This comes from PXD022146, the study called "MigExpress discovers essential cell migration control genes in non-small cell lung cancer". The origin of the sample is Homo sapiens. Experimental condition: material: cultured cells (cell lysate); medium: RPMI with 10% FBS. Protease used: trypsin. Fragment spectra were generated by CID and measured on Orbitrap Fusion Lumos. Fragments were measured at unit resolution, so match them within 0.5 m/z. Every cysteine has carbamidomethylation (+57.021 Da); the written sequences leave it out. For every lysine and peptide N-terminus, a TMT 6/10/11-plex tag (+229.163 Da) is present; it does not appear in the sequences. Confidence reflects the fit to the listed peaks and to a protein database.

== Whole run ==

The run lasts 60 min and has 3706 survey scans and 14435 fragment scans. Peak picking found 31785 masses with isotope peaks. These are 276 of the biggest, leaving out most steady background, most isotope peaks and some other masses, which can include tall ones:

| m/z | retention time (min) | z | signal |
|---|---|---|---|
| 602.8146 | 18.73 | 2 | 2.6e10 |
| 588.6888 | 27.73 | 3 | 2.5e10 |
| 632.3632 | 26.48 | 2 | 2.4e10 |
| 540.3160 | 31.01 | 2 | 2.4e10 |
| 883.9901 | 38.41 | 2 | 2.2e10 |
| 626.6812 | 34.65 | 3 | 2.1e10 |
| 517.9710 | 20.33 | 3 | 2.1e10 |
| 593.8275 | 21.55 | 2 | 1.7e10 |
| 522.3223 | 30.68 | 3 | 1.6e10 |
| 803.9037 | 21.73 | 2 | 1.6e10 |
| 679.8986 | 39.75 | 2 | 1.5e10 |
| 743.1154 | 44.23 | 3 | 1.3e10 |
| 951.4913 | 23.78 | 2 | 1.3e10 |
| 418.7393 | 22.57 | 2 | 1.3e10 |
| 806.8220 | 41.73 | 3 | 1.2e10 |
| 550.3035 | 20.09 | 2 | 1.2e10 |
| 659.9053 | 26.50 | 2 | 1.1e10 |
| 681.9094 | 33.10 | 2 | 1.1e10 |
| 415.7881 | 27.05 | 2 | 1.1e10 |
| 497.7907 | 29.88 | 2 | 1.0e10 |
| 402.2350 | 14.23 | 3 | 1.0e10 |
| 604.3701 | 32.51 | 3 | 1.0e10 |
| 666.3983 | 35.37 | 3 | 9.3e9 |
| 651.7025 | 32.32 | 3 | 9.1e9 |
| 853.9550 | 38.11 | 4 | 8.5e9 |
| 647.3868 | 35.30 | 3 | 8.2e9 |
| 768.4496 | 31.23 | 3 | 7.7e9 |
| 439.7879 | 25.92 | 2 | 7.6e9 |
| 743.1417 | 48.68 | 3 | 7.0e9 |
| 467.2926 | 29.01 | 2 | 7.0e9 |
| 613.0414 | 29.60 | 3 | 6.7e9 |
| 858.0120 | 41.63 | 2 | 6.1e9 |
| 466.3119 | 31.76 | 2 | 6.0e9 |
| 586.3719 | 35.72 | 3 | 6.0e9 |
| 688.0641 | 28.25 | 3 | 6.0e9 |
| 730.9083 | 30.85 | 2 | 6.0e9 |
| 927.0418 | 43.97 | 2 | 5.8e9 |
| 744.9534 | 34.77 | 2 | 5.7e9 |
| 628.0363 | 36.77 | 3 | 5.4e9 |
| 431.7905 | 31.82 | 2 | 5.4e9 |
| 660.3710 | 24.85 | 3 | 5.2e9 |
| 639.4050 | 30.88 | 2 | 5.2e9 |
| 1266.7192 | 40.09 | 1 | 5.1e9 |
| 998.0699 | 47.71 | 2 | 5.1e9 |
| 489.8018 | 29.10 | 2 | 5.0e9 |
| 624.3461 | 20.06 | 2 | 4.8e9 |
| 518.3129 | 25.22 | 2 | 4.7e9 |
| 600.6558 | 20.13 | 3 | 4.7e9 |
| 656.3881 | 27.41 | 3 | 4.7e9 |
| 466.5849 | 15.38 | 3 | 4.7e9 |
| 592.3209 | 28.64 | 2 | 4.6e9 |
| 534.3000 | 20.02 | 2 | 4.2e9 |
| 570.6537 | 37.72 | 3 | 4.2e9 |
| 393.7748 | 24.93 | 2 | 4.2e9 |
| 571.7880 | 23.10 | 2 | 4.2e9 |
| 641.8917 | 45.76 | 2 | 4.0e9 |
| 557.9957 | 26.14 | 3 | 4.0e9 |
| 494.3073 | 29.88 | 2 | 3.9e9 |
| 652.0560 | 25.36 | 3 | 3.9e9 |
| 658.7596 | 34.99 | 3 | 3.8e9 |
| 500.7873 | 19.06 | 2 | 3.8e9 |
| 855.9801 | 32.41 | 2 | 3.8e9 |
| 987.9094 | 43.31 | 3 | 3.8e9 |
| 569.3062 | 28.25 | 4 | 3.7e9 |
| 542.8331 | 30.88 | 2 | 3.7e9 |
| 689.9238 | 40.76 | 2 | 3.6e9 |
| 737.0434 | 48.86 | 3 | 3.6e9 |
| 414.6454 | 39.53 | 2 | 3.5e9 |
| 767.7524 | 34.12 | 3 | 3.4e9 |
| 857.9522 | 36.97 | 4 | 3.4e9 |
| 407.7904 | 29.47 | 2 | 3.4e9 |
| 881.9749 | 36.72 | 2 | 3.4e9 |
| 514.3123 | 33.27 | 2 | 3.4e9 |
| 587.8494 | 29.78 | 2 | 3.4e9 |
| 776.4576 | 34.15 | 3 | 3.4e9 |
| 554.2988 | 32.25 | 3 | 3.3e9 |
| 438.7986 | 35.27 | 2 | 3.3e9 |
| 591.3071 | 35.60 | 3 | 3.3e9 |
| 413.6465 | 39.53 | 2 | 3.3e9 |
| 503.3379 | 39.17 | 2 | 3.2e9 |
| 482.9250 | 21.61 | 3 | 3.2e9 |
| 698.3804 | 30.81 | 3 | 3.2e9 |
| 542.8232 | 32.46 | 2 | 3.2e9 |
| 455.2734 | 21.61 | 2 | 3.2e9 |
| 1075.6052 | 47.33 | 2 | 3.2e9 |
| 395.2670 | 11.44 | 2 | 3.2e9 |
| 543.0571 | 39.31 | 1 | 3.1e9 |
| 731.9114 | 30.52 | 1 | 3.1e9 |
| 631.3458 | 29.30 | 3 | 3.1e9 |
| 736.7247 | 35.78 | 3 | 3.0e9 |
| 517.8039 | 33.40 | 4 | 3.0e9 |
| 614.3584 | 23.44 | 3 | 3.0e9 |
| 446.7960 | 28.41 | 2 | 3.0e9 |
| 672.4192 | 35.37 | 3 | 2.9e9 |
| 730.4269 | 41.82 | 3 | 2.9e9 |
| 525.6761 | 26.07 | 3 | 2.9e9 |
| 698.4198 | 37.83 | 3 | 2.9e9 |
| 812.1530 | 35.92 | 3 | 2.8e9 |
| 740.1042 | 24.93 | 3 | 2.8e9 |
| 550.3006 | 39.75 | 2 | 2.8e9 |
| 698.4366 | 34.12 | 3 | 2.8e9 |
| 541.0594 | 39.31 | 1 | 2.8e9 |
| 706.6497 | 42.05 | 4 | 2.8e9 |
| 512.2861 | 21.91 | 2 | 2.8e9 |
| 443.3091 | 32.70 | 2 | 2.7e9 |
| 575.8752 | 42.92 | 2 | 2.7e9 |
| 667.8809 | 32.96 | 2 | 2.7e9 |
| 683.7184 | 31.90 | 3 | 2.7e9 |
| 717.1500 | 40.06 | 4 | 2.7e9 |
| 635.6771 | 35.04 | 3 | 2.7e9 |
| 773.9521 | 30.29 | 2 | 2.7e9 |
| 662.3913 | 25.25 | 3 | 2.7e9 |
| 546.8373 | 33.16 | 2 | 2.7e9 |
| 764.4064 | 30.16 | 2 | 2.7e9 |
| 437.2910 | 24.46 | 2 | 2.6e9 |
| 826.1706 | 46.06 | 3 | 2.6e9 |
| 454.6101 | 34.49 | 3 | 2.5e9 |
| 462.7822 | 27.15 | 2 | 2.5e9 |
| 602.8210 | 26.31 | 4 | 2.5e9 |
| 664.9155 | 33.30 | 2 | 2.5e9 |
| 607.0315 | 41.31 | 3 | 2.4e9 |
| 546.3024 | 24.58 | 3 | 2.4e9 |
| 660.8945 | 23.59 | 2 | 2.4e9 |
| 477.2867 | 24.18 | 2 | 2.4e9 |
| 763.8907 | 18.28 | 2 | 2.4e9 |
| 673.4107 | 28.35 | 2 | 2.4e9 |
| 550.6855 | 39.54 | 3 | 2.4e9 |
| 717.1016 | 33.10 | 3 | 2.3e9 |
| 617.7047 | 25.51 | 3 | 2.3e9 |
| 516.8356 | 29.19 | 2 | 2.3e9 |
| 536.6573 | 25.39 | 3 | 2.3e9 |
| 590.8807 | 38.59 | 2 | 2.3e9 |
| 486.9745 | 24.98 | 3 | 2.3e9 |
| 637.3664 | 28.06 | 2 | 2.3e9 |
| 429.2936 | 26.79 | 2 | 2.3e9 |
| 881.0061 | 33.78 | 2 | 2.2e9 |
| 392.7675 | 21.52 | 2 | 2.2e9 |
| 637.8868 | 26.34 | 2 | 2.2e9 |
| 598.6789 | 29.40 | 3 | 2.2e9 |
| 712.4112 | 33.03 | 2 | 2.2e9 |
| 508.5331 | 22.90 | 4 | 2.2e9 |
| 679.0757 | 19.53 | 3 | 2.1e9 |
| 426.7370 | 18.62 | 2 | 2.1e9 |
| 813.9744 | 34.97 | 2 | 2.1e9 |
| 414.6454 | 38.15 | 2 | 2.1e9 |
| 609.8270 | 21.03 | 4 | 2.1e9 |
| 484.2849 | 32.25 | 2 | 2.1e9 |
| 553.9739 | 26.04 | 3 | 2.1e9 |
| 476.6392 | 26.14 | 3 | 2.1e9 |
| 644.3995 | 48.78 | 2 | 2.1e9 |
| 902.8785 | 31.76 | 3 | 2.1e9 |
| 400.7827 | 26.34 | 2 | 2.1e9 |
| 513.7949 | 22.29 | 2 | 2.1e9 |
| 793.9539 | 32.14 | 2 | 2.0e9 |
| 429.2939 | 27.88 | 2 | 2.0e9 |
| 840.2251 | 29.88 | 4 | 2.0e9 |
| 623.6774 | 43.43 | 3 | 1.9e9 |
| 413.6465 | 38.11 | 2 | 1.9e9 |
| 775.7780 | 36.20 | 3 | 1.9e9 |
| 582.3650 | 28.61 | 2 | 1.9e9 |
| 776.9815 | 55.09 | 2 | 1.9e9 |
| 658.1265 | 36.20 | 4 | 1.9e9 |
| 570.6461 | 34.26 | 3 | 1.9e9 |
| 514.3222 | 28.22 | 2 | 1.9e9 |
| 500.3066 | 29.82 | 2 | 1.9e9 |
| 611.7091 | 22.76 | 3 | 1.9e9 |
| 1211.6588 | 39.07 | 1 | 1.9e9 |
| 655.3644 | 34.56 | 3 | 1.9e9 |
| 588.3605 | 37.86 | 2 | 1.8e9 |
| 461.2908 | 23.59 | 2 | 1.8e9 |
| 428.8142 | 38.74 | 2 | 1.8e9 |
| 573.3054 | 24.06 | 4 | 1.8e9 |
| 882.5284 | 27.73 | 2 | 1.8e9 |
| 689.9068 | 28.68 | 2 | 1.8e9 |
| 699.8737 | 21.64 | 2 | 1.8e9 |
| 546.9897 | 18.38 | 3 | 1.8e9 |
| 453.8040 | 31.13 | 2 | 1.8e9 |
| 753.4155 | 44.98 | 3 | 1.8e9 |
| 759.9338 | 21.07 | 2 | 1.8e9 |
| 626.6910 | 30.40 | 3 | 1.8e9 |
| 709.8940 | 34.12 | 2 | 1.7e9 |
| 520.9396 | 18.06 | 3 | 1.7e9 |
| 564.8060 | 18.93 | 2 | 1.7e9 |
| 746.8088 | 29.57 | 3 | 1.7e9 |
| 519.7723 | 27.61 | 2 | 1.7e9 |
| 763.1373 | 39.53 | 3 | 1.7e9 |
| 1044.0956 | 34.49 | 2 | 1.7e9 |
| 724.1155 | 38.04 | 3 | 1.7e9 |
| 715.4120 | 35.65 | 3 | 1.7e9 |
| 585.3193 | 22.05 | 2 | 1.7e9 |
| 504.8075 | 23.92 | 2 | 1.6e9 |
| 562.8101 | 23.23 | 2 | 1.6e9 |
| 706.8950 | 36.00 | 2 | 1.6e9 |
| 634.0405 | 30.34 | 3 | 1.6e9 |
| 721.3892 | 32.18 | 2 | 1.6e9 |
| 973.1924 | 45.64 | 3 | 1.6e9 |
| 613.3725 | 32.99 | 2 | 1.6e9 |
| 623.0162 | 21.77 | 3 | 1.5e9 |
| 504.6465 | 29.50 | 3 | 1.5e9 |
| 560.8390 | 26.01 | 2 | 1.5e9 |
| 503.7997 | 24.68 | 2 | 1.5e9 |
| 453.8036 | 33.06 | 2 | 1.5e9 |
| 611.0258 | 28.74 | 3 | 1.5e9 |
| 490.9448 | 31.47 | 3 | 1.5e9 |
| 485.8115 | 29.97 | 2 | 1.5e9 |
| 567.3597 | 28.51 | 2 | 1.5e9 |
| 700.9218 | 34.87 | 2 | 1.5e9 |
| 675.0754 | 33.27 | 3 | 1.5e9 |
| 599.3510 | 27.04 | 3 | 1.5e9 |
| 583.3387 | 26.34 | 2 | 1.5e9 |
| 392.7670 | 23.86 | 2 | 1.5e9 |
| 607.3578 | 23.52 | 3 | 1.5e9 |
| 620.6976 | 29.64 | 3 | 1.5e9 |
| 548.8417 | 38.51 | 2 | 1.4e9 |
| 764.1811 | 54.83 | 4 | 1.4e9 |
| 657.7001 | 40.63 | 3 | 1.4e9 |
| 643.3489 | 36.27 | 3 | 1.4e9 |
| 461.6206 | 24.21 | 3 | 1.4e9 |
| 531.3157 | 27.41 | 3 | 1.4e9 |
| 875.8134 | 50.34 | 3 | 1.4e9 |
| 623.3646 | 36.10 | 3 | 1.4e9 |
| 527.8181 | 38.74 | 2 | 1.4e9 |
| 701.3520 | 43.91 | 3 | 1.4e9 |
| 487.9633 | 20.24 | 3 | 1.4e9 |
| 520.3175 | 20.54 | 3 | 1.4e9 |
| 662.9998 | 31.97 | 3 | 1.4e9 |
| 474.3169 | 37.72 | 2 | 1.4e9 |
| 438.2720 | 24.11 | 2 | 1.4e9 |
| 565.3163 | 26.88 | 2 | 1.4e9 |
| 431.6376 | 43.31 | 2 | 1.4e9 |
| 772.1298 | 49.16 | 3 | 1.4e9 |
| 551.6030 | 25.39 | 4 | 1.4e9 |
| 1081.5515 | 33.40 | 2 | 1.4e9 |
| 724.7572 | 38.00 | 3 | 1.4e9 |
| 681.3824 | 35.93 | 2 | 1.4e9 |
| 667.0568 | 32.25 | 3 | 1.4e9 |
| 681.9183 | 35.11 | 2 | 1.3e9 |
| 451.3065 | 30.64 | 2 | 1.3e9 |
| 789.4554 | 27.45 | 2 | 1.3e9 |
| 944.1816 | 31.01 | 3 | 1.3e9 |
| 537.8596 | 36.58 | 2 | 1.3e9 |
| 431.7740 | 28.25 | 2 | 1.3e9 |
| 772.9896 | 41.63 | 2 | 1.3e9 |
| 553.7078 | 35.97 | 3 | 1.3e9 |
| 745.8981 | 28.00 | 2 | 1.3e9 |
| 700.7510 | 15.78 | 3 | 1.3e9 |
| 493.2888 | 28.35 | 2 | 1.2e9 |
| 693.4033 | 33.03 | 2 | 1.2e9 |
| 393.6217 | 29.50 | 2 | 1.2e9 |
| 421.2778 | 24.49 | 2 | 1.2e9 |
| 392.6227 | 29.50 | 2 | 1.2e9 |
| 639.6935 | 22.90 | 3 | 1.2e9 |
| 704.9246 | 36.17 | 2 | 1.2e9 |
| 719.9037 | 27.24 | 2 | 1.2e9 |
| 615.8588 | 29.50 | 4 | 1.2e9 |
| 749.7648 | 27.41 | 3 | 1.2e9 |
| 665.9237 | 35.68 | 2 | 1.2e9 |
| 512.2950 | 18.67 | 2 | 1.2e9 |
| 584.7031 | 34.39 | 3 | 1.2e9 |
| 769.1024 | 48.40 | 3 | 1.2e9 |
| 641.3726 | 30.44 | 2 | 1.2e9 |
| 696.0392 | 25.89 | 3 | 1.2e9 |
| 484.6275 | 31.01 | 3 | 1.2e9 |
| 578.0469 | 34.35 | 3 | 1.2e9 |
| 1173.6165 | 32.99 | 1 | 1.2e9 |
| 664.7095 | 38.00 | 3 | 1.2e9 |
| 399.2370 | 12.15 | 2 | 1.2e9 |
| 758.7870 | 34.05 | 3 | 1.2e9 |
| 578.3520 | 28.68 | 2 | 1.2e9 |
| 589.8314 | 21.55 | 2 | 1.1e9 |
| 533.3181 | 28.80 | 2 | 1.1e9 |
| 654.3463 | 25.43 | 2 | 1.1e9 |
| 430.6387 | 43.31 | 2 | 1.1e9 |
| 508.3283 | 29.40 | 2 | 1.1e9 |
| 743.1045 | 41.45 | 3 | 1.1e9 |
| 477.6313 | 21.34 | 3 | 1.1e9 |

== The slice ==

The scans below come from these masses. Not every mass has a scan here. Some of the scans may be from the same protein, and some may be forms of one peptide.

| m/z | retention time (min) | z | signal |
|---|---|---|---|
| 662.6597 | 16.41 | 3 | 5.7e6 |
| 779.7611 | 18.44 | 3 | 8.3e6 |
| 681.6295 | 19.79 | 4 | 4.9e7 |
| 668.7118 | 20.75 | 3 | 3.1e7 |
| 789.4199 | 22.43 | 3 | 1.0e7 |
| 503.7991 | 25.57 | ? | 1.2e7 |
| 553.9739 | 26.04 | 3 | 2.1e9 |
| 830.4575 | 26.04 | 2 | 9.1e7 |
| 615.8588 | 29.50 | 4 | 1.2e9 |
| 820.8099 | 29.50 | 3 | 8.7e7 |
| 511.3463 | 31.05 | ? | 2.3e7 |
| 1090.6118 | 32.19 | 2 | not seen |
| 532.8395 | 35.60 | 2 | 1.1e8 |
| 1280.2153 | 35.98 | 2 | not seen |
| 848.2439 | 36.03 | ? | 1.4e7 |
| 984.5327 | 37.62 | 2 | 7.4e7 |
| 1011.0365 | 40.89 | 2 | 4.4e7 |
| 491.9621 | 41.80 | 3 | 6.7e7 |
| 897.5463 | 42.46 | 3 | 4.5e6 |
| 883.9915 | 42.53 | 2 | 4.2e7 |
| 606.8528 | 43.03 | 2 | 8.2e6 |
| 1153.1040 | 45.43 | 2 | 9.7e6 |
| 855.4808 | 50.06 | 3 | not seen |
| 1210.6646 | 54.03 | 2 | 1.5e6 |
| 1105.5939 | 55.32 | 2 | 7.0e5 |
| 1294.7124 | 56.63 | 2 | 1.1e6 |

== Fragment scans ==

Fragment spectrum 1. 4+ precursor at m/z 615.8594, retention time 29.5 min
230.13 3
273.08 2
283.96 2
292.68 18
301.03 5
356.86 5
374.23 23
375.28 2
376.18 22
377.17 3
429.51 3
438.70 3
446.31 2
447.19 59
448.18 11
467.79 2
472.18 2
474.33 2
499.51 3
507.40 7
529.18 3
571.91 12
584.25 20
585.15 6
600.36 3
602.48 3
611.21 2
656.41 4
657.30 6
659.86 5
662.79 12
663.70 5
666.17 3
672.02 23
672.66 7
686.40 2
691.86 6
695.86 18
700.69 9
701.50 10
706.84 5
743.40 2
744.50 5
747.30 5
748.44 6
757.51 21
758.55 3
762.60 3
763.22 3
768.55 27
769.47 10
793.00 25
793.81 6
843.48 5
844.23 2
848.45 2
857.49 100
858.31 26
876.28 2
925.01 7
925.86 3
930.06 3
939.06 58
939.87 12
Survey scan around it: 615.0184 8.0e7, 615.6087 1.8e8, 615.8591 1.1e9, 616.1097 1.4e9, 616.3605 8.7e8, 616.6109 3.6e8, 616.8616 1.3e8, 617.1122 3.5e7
Rank 1: LEALKEGGGSLAEYHAK
How sure: secure, 99%
Other candidates: none
Assignments: 376.18 y1, 447.19 y2, 584.25 y3, 292.68 y3^2+, 747.30 y4, 374.23 y4^2+, 659.86 y11^2+, 472.18 b2, 656.41 b4, 571.91 b6^2+, 657.30 b9^2+, 757.51 b11^2+, 793.00 b12^2+, 857.49 b13^2+, 939.06 b14^2+, 672.02 b15^3+, 695.86 b16^3+, 700.69 b10^2+ or y16-H2O^3+, 377.17 y1 13C, 448.18 y2 13C, 585.15 y3 13C

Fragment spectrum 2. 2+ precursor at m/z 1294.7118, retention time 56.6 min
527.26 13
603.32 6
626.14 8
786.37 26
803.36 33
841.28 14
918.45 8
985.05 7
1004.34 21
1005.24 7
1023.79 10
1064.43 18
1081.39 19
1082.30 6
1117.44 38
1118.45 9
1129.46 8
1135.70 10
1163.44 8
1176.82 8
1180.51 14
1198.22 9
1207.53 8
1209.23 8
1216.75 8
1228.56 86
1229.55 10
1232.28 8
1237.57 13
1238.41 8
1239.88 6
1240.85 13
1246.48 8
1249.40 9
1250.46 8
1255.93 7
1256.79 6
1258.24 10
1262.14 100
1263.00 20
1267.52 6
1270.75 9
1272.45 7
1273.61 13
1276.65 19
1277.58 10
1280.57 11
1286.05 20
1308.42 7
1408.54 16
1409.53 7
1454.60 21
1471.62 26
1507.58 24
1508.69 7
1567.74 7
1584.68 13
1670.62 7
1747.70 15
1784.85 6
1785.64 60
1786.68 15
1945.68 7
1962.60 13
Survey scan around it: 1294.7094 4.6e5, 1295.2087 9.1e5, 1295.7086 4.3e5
Rank 1: APEVSQYIYQVYDSILKN
How sure: secure, 99%
Other candidates: none
Assignments: 603.32 y3, 803.36 y5, 918.45 y6, 1081.39 y7, 1180.51 y8, 1308.42 y9, 1471.62 y10, 1584.68 y11, 1747.70 y12, 527.26 b3, 626.14 b4, 841.28 b6, 1004.34 b7, 1117.44 b8, 1280.57 b9, 1408.54 b10, 1507.58 b11, 1670.62 b12, 1785.64 b13, 1228.56 b17^2+, 786.37 y5-NH3, 1064.43 y7-NH3, 1163.44 y8-NH3, 1454.60 y10-NH3, 1567.74 y11-NH3, 1005.24 b7 13C, 1082.30 y7 13C, 1118.45 b8 13C, 1409.53 b10 13C, 1508.69 b11 13C, 1786.68 b13 13C

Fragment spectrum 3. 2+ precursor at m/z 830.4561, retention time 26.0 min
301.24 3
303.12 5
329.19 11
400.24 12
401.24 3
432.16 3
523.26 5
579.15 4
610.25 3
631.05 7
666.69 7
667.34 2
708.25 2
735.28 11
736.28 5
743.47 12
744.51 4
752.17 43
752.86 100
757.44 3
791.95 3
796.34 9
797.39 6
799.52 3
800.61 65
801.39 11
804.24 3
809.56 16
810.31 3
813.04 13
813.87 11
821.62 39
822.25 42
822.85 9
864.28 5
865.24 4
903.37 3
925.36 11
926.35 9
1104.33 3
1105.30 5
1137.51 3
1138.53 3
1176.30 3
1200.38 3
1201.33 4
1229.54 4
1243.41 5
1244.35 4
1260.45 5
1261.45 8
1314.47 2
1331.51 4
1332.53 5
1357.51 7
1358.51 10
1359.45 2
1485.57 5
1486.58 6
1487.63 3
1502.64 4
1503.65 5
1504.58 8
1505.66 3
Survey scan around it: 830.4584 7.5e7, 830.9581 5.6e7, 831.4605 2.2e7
Rank 1: VAPLGEEFREGAR
How sure: secure, 99%
Other candidates: none
Assignments: 303.12 y3, 432.16 y4, 735.28 y6, 864.28 y7, 1260.45 y11, 1331.51 y12, 329.19 b1, 400.24 b2, 610.25 b4, 667.34 b5, 796.34 b6, 925.36 b7, 1357.51 b10, 1485.57 b12, 743.47 b12^2+, 1243.41 y11-NH3, 1314.47 y12-NH3, 301.24 a1, 821.62 precursor-H2O^2+, 822.25 precursor-NH3^2+, 401.24 b2 13C, 736.28 y6 13C, 1244.35 y11-NH3 13C

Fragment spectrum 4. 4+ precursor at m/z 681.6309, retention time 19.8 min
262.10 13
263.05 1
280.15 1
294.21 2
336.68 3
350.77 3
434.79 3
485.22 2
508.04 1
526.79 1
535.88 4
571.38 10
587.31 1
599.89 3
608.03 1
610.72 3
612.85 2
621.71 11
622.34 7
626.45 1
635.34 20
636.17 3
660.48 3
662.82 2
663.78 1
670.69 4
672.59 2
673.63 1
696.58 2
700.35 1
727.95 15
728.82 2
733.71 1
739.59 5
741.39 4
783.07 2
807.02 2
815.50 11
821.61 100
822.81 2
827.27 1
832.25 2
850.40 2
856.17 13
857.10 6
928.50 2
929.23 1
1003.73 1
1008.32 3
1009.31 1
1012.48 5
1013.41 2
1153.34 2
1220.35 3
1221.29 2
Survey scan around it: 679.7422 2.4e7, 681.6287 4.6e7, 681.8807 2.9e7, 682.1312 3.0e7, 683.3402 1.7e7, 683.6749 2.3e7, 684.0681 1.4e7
Rank 1: KLPATTATPDSSKTEMDSR
How sure: secure, 99%
Other candidates: none
Assignments: 262.10 y2, 635.34 y9^2+, 741.39 y11^2+, 928.50 y15^2+, 1012.48 y17^2+, 350.77 b2^2+, 434.79 b4^2+, 535.88 b6^2+, 571.38 b7^2+, 621.71 b8^2+, 670.69 b9^2+, 727.95 b10^2+, 821.61 b17^3+, 672.59 a2

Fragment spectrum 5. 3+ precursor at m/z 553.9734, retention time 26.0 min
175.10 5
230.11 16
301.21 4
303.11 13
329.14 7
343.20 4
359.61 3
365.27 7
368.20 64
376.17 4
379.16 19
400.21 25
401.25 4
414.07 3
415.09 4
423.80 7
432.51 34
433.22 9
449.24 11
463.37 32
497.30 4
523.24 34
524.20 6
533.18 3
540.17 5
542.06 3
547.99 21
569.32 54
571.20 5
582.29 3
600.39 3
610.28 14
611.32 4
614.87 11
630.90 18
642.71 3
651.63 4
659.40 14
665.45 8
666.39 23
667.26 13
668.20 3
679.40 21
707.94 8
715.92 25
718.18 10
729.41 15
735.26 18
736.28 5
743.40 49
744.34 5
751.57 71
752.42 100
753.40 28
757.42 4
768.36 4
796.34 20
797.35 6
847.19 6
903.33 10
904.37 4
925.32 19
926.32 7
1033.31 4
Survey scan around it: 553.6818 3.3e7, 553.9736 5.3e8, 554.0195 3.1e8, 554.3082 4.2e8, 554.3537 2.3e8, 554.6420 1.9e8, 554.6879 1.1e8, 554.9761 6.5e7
The same neutral mass as scan 3, at another charge and at about the same time. Recurring here: that scan's b1, b2, b4, b6, b7, b12^2+, y3 and y6.
Rank 1: VAPLGEEFREGAR
How sure: secure, 99%
Other candidates: none
Assignments: 175.10 y1, 303.11 y3, 735.26 y6, 368.20 y6^2+, 432.51 y7^2+, 630.90 y11^2+, 666.39 y12^2+, 329.14 b1, 400.21 b2, 610.28 b4, 796.34 b6, 925.32 b7, 463.37 b7^2+, 614.87 b9^2+, 679.40 b10^2+, 707.94 b11^2+, 743.40 b12^2+, 414.07 y4-H2O, 571.20 y5-NH3, 1033.31 y9-NH3, 301.21 a1, 547.99 precursor-H2O^3+, 401.25 b2 13C, 611.32 b4 13C, 736.28 y6 13C, 797.35 b6 13C, 926.32 b7 13C

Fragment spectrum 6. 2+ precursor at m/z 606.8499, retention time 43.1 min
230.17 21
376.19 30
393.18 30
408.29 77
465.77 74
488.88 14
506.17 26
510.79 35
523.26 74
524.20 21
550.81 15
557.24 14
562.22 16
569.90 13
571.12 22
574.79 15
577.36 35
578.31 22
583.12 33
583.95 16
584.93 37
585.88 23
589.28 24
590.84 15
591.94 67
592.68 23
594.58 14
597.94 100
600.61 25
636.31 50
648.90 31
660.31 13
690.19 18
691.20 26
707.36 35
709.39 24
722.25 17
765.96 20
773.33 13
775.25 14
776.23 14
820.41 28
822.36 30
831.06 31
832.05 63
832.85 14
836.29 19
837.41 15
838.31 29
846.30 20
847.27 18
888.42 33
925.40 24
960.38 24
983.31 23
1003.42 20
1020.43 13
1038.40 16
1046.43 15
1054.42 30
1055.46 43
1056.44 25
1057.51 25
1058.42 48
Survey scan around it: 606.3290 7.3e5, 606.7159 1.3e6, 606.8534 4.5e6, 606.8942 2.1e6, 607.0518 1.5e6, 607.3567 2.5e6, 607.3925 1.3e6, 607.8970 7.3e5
Rank 1: FNSLFSLR
How sure: favoured, 80%
Other candidates: none of these - outside chance, 20%
Assignments: 722.25 y6, 836.29 y7, 691.20 b4, 838.31 b5, 925.40 b6, 1038.40 b7, 820.41 b5-H2O, 597.94 precursor-H2O^2+

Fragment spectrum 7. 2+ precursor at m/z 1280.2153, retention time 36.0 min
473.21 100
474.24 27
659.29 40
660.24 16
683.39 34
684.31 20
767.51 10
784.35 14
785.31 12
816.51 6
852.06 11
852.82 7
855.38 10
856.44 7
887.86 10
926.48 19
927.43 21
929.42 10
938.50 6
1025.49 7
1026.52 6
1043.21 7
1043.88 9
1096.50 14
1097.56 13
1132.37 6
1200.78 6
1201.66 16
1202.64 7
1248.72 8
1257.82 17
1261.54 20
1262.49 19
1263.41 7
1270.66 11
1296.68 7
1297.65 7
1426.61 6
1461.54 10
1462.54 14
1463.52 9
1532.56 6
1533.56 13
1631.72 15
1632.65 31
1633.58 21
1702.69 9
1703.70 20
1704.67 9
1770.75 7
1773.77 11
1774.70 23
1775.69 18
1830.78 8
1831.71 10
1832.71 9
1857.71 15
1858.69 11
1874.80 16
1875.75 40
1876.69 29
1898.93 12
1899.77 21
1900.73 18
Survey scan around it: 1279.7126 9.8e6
Rank 1: RGTDECAIESIAVAATPIPK with an M+2 precursor
How sure: secure, 99%
Other candidates: none
Assignments: 473.21 y2, 683.39 y4, 784.35 y5, 855.38 y6, 926.48 y7, 1025.49 y8, 1096.50 y9, 1296.68 y11, 1898.93 y16, 659.29 b4, 1132.37 b8, 1261.54 b9, 1461.54 b11, 1532.56 b12, 1631.72 b13, 816.51 b13^2+, 1702.69 b14, 852.06 b14^2+, 1773.77 b15, 1874.80 b16, 474.24 y2 13C, 660.24 b4 13C, 684.31 y4 13C, 1262.49 b9 13C

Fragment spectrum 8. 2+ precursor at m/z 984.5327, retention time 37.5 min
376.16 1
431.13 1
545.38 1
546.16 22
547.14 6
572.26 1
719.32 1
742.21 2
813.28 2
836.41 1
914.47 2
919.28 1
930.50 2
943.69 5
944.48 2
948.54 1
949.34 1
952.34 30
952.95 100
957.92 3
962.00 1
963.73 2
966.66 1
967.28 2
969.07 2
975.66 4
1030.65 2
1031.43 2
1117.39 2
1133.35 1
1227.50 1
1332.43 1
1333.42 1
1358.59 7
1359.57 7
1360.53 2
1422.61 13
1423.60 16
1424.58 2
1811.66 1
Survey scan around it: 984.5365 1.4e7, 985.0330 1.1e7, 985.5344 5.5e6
Rank 1: SNDPVATAFAEM[Oxidation]LK
How sure: probable, 90%
Other candidates: none
Assignments: 376.16 y1, 1422.61 y11, 431.13 b2, 546.16 b3, 813.28 b6, 975.66 precursor-H2O^2+, 547.14 b3 13C

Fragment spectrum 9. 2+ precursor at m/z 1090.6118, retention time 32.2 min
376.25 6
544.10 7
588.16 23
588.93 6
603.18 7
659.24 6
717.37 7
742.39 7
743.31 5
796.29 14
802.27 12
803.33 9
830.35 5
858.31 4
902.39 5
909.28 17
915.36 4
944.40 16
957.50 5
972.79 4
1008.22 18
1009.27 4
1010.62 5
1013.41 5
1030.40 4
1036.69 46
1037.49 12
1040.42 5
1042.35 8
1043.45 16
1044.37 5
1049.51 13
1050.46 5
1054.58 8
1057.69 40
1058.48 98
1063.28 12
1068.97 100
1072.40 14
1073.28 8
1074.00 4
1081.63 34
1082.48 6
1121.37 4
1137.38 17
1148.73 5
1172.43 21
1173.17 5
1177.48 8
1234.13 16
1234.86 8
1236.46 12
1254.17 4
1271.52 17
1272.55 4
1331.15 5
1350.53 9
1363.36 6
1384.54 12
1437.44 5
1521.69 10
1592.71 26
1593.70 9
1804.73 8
Rank 1: ENDAHLVEVNLNNIK
How sure: secure, 99%
Other candidates: none
Assignments: 376.25 y1, 603.18 y3, 717.37 y4, 830.35 y5, 944.40 y6, 1043.45 y7, 1172.43 y8, 1271.52 y9, 1384.54 y10, 1521.69 y11, 1592.71 y12, 588.16 b3, 659.24 b4, 796.29 b5, 909.28 b6, 1008.22 b7, 1137.38 b8, 1236.46 b9, 1350.53 b10, 1804.73 b14, 902.39 y14-H2O^2+, 1081.63 precursor-H2O^2+, 1009.27 b7 13C, 1044.37 y7 13C, 1272.55 y9 13C, 1593.70 y12 13C

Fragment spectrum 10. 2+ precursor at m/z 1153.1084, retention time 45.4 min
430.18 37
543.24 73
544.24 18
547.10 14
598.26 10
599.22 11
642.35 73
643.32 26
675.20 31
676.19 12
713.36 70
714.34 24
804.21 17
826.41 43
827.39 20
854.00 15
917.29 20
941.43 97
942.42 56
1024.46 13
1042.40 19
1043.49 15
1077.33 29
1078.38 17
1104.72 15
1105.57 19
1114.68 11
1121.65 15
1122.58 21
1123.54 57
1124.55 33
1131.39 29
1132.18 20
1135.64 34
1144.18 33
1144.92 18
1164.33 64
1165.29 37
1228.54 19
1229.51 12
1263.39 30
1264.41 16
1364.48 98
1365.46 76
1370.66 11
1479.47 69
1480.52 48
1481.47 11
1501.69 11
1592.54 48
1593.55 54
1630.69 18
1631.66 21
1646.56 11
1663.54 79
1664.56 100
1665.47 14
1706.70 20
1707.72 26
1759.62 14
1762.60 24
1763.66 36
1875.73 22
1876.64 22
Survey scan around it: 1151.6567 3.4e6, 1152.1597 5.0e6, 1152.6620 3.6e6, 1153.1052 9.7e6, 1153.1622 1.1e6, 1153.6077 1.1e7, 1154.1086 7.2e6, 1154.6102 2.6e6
Rank 1: TVLVALDTVSCLEQGNNSR
How sure: secure, 99%
Other candidates: none
Assignments: 547.10 y5, 675.20 y6, 804.21 y7, 917.29 y8, 1077.33 y9, 1164.33 y10, 1263.39 y11, 1364.48 y12, 1479.47 y13, 1592.54 y14, 1663.54 y15, 1762.60 y16, 1875.73 y17, 430.18 b2, 543.24 b3, 642.35 b4, 713.36 b5, 826.41 b6, 941.43 b7, 1042.40 b8, 1228.54 b10, 1501.69 b12, 1630.69 b13, 1646.56 y15-NH3, 1024.46 b8-H2O, 1123.54 b9-H2O, 1370.66 b11-H2O, 1144.18 precursor-H2O^2+, 1144.92 precursor-NH3^2+, 544.24 b3 13C, 643.32 b4 13C, 676.19 y6 13C, 714.34 b5 13C, 827.39 b6 13C, 942.42 b7 13C, 1043.49 b8 13C, 1078.38 y9 13C, 1124.55 b9-H2O 13C, 1165.29 y10 13C, 1229.51 b10 13C, 1264.41 y11 13C, 1365.46 y12 13C, 1480.52 y13 13C, 1593.55 y14 13C, 1631.66 b13 13C, 1664.56 y15 13C, 1876.64 y17 13C

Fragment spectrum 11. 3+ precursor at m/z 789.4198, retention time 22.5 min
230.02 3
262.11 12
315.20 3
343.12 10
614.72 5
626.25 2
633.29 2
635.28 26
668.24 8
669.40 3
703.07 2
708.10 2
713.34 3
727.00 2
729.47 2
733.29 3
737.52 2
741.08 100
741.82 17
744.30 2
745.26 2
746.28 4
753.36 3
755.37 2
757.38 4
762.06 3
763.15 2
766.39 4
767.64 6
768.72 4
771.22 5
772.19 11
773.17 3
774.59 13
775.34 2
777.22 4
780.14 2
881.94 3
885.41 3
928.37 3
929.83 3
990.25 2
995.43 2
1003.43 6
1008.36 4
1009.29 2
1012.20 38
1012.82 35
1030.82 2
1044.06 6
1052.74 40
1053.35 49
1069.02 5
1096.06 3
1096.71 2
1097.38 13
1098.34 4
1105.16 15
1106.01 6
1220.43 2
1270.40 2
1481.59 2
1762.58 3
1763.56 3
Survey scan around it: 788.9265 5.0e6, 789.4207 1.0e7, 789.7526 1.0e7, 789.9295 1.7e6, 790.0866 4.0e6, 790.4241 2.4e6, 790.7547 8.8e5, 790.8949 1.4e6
Compared with scan 4, the neutral mass is about 357.26 Da lighter. Recurring here: that scan's y2, y9^2+, y11^2+, y15^2+ and y17^2+.
Rank 1: LPATTATPDSSKTEMDSR
How sure: secure, 99%
Other candidates: none
Assignments: 262.11 y2, 635.28 y9^2+, 1481.59 y11, 741.08 y11^2+, 928.37 y15^2+, 1012.20 y17^2+, 343.12 b1, 713.34 b5, 885.41 b7, 1097.38 b9, 929.83 b14^2+, 1053.35 b16^2+, 1096.71 b17^2+, 1003.43 y17-H2O^2+, 766.39 b6-H2O, 1044.06 b16-H2O^2+, 315.20 a1, 1098.34 b9 13C

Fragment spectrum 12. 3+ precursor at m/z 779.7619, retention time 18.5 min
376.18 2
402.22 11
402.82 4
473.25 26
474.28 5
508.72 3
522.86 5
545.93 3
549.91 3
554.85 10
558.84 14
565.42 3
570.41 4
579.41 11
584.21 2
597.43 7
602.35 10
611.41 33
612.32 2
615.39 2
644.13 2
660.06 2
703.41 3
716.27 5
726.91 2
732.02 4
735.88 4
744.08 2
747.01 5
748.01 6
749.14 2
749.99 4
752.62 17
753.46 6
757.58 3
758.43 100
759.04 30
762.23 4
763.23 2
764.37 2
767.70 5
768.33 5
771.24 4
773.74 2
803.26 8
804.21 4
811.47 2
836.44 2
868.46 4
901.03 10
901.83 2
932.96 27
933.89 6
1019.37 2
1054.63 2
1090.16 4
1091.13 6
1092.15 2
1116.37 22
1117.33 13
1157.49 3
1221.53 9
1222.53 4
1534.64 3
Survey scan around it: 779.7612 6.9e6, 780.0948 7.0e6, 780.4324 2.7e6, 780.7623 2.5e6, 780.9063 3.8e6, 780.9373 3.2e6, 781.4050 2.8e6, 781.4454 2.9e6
Rank 1: TKDM[Oxidation]ASLPSESNEPK
How sure: secure, 99%
Other candidates: none
Assignments: 376.18 y1, 473.25 y2, 716.27 y4, 1019.37 y7, 1116.37 y8, 558.84 y8^2+, 615.39 y9^2+, 554.85 b6^2+, 1221.53 b7, 611.41 b7^2+, 703.41 b9^2+, 811.47 b11^2+, 868.46 b12^2+, 932.96 b13^2+, 584.21 y3-H2O, 402.22 b3^2+ or y5^2+, 602.35 y3 or b7-H2O^2+, 759.04 b10-H2O^2+ or y12-H2O^2+, 474.28 y2 13C, 1117.33 y8 13C, 1222.53 b7 13C

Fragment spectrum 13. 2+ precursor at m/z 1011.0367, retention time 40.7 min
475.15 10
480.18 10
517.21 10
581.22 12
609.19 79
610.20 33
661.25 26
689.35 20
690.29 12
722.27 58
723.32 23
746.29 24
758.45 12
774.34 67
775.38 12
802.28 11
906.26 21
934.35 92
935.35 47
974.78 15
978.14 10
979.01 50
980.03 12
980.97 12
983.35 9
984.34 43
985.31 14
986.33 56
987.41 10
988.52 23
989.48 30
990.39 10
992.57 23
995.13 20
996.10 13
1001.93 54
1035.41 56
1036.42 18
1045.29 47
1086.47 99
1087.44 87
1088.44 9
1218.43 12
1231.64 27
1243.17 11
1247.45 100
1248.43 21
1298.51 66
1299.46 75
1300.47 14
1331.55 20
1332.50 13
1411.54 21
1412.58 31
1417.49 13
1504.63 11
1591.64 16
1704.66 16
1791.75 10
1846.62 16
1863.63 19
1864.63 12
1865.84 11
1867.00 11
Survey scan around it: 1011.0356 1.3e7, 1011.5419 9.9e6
Rank 1: SLSSGIPDEFICPITR
How sure: probable, 95%
Other candidates: none
Assignments: 906.26 y7, 1035.41 y8, 1247.45 y10, 1417.49 y12, 1504.63 y13, 1591.64 y14, 1704.66 y15, 517.21 b3, 661.25 b5, 774.34 b6, 986.33 b8, 746.29 a6, 1001.93 precursor-H2O^2+, 775.38 b6 13C, 987.41 b8 13C, 1036.42 y8 13C, 1248.43 y10 13C

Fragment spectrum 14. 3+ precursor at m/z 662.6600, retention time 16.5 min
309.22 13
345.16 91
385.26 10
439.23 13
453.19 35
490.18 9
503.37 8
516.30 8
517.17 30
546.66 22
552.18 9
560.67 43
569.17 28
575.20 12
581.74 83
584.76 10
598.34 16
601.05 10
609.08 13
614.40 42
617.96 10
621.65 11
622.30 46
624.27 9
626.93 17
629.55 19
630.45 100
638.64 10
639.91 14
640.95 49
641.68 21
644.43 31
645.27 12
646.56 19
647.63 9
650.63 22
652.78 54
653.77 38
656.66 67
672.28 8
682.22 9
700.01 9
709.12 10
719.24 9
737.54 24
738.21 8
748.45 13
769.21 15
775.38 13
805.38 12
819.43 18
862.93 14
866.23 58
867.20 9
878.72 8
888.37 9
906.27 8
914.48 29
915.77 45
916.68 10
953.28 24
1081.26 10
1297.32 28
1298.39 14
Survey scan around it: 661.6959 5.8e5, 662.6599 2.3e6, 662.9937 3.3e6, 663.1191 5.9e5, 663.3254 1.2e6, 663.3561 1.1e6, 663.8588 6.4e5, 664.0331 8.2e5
Rank 1: GRMDSEQSPSIGYSSR
How sure: secure, 99%
Other candidates: none
Assignments: 569.17 y5, 682.22 y6, 769.21 y7, 385.26 y7^2+, 866.23 y8, 953.28 y9, 1081.26 y10, 1297.32 y12, 345.16 b4^2+, 453.19 b6^2+, 517.17 b7^2+, 560.67 b8^2+, 609.08 b9^2+, 652.78 b10^2+, 709.12 b11^2+, 738.21 b12^2+, 819.43 b13^2+, 862.93 b14^2+, 906.27 b15^2+, 672.28 b4-NH3, 656.66 precursor-H2O^3+, 867.20 y8 13C, 1298.39 y12 13C

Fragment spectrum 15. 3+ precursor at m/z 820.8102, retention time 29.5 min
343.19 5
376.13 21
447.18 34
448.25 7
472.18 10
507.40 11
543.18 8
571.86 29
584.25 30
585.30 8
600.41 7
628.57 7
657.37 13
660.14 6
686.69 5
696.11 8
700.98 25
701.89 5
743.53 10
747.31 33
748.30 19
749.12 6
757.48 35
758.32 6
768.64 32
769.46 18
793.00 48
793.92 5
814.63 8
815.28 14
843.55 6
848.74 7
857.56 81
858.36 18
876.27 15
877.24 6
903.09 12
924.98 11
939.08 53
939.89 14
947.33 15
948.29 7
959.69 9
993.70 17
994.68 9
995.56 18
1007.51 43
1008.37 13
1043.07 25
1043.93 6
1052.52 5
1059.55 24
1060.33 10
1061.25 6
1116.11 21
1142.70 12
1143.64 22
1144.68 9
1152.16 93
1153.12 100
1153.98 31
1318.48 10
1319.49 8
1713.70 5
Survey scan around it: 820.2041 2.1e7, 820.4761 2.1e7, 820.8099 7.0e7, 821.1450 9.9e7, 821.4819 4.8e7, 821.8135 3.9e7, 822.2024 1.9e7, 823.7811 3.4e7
Same neutral mass as scan 1, in a different charge state and at about the same time. Shared peaks include scan 1's b11^2+, b12^2+, b13^2+, b14^2+, y1, y2, y3 and y4.
Rank 1: LEALKEGGGSLAEYHAK
How sure: secure, 99%
Other candidates: none
Assignments: 376.13 y1, 447.18 y2, 584.25 y3, 747.31 y4, 876.27 y5, 947.33 y6, 1318.48 y11, 903.09 y13^2+, 959.69 y14^2+, 1059.55 y16^2+, 343.19 b1, 472.18 b2, 543.18 b3, 507.40 b5^2+, 1142.70 b6, 571.86 b6^2+, 600.41 b7^2+, 657.37 b9^2+, 700.98 b10^2+, 757.48 b11^2+, 793.00 b12^2+, 857.56 b13^2+, 939.08 b14^2+, 1007.51 b15^2+, 1043.07 b16^2+, 995.56 b5-H2O, 448.25 y2 13C, 585.30 y3 13C, 748.30 y4 13C, 877.24 y5 13C, 948.29 y6 13C, 1319.49 y11 13C

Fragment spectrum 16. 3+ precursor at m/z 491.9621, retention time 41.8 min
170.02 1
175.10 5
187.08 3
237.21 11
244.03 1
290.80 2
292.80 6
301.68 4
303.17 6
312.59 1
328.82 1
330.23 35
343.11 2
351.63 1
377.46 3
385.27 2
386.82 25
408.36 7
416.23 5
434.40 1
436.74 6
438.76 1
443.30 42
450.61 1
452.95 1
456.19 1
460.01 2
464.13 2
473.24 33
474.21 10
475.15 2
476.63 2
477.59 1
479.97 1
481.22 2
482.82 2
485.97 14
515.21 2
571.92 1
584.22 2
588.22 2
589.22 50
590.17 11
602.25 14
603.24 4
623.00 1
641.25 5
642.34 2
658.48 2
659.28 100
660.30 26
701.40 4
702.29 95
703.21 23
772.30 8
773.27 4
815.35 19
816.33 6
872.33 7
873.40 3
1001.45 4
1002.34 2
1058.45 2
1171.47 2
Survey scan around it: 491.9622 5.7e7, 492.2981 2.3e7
Rank 1: ADGEGIGKLR
How sure: probable, 90%
Other candidates: none
Assignments: 175.10 y1, 702.29 y4, 815.35 y5, 408.36 y5^2+, 436.74 y6^2+, 1001.45 y7, 416.23 b2, 473.24 b3, 237.21 b3^2+, 602.25 b4, 659.28 b5, 330.23 b5^2+, 772.30 b6, 386.82 b6^2+, 485.97 precursor-H2O^3+, 474.21 b3 13C, 603.24 b4 13C, 660.30 b5 13C, 703.21 y4 13C, 773.27 b6 13C, 816.33 y5 13C, 1002.34 y7 13C

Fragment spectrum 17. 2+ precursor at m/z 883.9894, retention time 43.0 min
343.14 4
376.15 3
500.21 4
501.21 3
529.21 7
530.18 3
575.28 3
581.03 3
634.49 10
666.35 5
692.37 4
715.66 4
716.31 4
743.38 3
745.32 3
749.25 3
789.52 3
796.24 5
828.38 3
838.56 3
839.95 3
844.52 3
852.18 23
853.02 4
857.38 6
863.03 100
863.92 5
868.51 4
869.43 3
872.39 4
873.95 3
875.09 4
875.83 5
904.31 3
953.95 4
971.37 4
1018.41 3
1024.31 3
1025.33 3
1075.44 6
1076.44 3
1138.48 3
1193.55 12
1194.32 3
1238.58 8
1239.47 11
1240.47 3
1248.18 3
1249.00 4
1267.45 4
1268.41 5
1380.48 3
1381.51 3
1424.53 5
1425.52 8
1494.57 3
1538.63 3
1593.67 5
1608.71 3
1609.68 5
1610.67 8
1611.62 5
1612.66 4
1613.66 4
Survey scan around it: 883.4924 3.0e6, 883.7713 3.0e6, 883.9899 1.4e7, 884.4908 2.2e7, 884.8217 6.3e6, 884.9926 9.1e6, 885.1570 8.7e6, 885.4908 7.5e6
Rank 1: not identified

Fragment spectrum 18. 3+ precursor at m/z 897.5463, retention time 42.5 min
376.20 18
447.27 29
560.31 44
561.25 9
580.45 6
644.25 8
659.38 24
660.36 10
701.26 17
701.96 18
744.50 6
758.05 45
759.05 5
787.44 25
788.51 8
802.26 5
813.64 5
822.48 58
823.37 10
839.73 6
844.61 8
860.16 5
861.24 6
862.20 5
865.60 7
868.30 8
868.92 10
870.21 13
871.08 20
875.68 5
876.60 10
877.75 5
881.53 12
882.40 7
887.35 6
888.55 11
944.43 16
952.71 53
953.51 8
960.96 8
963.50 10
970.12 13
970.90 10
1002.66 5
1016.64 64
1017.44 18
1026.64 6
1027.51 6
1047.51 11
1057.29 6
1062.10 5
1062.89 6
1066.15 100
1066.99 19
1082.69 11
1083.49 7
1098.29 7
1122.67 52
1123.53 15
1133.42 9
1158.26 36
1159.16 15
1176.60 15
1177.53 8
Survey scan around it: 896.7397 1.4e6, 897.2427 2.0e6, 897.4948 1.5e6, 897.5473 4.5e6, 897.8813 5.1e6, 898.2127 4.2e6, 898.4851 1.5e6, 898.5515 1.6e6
Rank 1: KLEATSAQNIEFLQVIAK
How sure: secure, 99%
Other candidates: none
Assignments: 376.20 y1, 447.27 y2, 560.31 y3, 659.38 y4, 787.44 y5, 1047.51 y7, 1176.60 y8, 580.45 b7^2+, 701.26 b9^2+, 758.05 b10^2+, 822.48 b11^2+, 952.71 b13^2+, 1016.64 b14^2+, 1066.15 b15^2+, 1122.67 b16^2+, 1158.26 b17^2+, 561.25 y3 13C, 660.36 y4 13C, 788.51 y5 13C, 1177.53 y8 13C

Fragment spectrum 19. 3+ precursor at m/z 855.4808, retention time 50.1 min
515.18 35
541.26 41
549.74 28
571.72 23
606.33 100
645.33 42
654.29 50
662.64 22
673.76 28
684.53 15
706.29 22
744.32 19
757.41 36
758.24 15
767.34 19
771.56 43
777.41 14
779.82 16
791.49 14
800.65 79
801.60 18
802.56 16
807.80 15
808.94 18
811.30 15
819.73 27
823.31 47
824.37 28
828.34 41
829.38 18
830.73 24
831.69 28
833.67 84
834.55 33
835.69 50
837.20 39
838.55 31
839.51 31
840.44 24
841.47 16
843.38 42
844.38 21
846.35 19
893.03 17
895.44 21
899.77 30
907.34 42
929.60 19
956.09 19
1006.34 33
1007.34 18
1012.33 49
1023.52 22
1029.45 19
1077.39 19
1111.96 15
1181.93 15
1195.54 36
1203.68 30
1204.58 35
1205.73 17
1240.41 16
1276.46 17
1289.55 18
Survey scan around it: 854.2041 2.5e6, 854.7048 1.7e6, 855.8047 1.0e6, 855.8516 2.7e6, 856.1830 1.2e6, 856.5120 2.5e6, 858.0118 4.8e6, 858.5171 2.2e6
Rank 1: SGAGVGVLNNLLYAVGGHDGPLVR
How sure: probable, 90%
Other candidates: none
Assignments: 541.26 y5, 907.34 y9, 1006.34 y10, 1077.39 y11, 1240.41 y12, 757.41 b7, 779.82 b14^2+, 1012.33 b19^2+, 1195.54 b23^2+, 758.24 b7 13C, 1007.34 y10 13C

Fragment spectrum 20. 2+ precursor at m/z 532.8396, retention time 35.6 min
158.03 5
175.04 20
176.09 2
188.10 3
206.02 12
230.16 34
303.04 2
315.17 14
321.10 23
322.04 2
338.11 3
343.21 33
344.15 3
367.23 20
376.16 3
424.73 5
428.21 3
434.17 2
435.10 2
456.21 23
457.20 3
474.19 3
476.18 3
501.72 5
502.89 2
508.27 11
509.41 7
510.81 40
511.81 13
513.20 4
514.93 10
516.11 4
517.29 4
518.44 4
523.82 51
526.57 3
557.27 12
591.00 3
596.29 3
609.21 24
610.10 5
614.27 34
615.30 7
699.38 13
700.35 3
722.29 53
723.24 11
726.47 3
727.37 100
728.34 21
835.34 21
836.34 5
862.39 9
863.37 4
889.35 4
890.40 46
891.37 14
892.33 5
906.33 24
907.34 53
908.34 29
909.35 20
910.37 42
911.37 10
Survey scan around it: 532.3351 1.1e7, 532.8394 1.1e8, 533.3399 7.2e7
Rank 1: LLTGLYR
How sure: secure, 98%
Other candidates: none
Assignments: 175.04 y1, 338.11 y2, 508.27 y4, 609.21 y5, 722.29 y6, 343.21 b1, 456.21 b2, 557.27 b3, 614.27 b4, 727.37 b5, 890.40 b6, 158.03 y1-NH3, 321.10 y2-NH3, 434.17 y3-NH3, 596.29 b4-H2O, 315.17 a1, 428.21 a2, 699.38 a5, 523.82 precursor-H2O^2+, 457.20 b2 13C, 610.10 y5 13C, 615.30 b4 13C, 723.24 y6 13C, 728.34 b5 13C, 891.37 b6 13C

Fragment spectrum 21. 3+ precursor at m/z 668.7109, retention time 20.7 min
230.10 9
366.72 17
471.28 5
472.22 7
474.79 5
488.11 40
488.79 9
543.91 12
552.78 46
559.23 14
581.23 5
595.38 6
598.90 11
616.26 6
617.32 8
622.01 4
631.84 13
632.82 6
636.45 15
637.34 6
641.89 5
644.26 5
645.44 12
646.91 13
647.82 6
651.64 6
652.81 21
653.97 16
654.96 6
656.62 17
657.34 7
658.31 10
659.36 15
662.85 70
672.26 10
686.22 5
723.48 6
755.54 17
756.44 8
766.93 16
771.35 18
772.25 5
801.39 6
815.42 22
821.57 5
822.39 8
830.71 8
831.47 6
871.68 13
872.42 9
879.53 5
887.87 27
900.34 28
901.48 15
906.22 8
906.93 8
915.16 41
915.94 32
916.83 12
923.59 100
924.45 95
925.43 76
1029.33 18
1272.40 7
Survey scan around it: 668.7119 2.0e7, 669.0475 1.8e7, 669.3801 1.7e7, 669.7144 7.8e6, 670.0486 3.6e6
Rank 1: NQSLVEENEKLSR
How sure: secure, 99%
Other candidates: none
Assignments: 366.72 y4^2+, 488.11 y6^2+, 552.78 y7^2+, 617.32 y8^2+, 723.48 y10^2+, 766.93 y11^2+, 830.71 y12^2+, 472.22 b2, 559.23 b3, 672.26 b4, 771.35 b5, 900.34 b6, 1029.33 b7, 1272.40 b9, 815.42 b10^2+, 871.68 b11^2+, 915.16 b12^2+, 543.91 y7-H2O^2+, 644.26 a4, 906.93 b12-NH3^2+ or b12-H2O^2+, 662.85 precursor-H2O^3+, 772.25 b5 13C, 901.48 b6 13C

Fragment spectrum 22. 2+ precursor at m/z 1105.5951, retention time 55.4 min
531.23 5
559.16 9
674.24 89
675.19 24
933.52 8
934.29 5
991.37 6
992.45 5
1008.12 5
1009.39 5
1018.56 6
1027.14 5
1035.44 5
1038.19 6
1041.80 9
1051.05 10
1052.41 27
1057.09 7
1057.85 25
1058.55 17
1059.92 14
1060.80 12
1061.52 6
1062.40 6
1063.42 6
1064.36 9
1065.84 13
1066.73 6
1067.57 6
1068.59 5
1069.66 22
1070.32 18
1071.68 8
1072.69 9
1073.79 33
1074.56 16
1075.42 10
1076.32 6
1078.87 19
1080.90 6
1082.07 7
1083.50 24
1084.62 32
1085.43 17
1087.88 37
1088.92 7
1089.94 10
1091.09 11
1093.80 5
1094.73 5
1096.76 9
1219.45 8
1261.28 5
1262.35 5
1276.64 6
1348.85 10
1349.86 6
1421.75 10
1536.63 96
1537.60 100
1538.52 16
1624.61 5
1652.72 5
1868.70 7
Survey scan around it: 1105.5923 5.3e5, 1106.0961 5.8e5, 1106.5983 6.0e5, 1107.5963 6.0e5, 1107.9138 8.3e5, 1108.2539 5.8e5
Rank 1: LSEDPYGIFCLVLTPTR
How sure: probable, 90%
Other candidates: none
Assignments: 1276.64 y11, 1536.63 y13, 559.16 b3, 674.24 b4, 991.37 b7, 1421.75 y12-H2O, 531.23 a3, 1096.76 precursor-H2O^2+, 675.19 b4 13C

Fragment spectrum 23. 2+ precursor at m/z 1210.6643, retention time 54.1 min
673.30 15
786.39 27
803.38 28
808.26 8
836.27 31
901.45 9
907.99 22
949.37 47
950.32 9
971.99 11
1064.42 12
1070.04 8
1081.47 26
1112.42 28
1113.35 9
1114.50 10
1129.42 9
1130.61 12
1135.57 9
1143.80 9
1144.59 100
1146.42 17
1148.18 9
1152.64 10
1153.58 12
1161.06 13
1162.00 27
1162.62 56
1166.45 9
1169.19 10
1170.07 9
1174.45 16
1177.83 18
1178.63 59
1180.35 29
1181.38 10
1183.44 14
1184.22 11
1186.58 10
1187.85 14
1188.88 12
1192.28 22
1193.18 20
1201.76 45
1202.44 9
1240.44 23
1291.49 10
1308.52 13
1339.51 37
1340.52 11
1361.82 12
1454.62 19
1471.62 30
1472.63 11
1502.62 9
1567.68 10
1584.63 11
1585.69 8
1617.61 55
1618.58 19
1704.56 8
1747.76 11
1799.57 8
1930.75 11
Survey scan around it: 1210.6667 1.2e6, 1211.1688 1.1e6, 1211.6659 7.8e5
Relative to scan 2, the neutral mass is about 168.10 Da lighter. Shared peaks include scan 2's y5, y7, y9, y10, y11 and y12. Shifted by that mass: that scan's b6 to 673.30 (b4 here), b7 to 836.27 (b5 here), b8 to 949.37 (b6 here), b9 to 1112.42 (b7 here), b10 to 1240.44 (b8 here).
Rank 1: EVSQYIYQVYDSILKN
How sure: secure, 99%
Other candidates: none
Assignments: 803.38 y5, 1081.47 y7, 1308.52 y9, 1471.62 y10, 1584.63 y11, 1747.76 y12, 673.30 b4, 836.27 b5, 949.37 b6, 1112.42 b7, 1240.44 b8, 1339.51 b9, 1502.62 b10, 1617.61 b11, 1704.56 b12, 1930.75 b14, 1144.59 b15^2+, 786.39 y5-NH3, 901.45 y6-NH3, 1064.42 y7-NH3, 1454.62 y10-NH3, 1567.68 y11-NH3, 1799.57 b13-H2O, 808.26 a5, 1201.76 precursor-H2O^2+, 950.32 b6 13C, 1113.35 b7 13C, 1340.52 b9 13C, 1472.63 y10 13C, 1585.69 y11 13C, 1618.58 b11 13C

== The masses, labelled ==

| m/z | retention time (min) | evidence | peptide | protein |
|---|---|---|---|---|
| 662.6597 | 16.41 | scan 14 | GRMDSEQSPSIGYSSR | DICER1 |
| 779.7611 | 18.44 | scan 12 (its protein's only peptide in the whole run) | TKDM[Oxidation]ASLPSESNEPK | SEC23IP (rests on one peptide) |
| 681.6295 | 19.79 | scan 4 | KLPATTATPDSSKTEMDSR | SH3KBP1 |
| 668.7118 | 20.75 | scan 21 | NQSLVEENEKLSR | KIF4A (or a close relative) |
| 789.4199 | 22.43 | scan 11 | LPATTATPDSSKTEMDSR | SH3KBP1 |
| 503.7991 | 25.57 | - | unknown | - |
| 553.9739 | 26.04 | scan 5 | VAPLGEEFREGAR | APOA1 of Bos taurus, a contaminant |
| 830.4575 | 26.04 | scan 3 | VAPLGEEFREGAR | APOA1 of Bos taurus, a contaminant |
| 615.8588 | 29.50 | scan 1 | LEALKEGGGSLAEYHAK | APOA1 of Bos taurus, a contaminant |
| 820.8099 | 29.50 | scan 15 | LEALKEGGGSLAEYHAK | APOA1 of Bos taurus, a contaminant |
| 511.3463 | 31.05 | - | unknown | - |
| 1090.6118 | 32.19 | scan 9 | ENDAHLVEVNLNNIK | TMOD3 |
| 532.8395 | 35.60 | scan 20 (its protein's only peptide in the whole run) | LLTGLYR | SRPRB (rests on one peptide) |
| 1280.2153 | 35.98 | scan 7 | RGTDECAIESIAVAATPIPK with an M+2 precursor | CTSC |
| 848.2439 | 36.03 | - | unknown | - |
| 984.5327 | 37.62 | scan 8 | SNDPVATAFAEM[Oxidation]LK | TMOD3 |
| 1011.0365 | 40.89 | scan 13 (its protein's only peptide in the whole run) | SLSSGIPDEFICPITR | WDSUB1 (rests on one peptide) |
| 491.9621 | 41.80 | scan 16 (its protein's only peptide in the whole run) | ADGEGIGKLR | RPGRIP1L (rests on one peptide) |
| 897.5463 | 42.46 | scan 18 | KLEATSAQNIEFLQVIAK | ODF2 |
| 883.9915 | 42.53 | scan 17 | unknown | - |
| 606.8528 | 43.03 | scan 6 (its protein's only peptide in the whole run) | FNSLFSLR (uncertain) | DSCC1, if the peptide is right (rests on one peptide) |
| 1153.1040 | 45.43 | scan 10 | TVLVALDTVSCLEQGNNSR | KIF4A (or a close relative) |
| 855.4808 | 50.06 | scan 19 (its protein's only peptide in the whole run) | SGAGVGVLNNLLYAVGGHDGPLVR | KLHL2 (rests on one peptide) |
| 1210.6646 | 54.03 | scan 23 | EVSQYIYQVYDSILKN | AP2B1 |
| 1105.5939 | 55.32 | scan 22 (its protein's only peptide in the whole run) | LSEDPYGIFCLVLTPTR | DDX49 (rests on one peptide) |
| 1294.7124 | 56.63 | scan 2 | APEVSQYIYQVYDSILKN | AP2B1 |

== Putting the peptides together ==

- Scans 1, 3, 5 and 15: 2 peptides of Apolipoprotein A-I (APOA1, P15497, Bos taurus), a common contaminant. These scans cover residues 142-154 and 201-217 of its 265 residues.
- Scans 2 and 23: 2 peptides of AP-2 complex subunit beta (AP2B1, P63010). These scans cover residues 920-937 of its 937 residues.
- Scans 4 and 11: 2 peptides of SH3 domain-containing kinase-binding protein 1 (SH3KBP1, Q96B97). These scans cover residues 247-265 of its 665 residues.
- Scans 8 and 9: 2 peptides of Tropomodulin-3 (TMOD3, Q9NYL9). These scans cover residues 195-209 and 239-252 of its 352 residues.
- Scans 10 and 21: 2 peptides of Chromosome-associated kinesin KIF4A (KIF4A, O95239). These scans cover residues 180-198 and 392-404 of its 1232 residues. Each could also come from a close relative.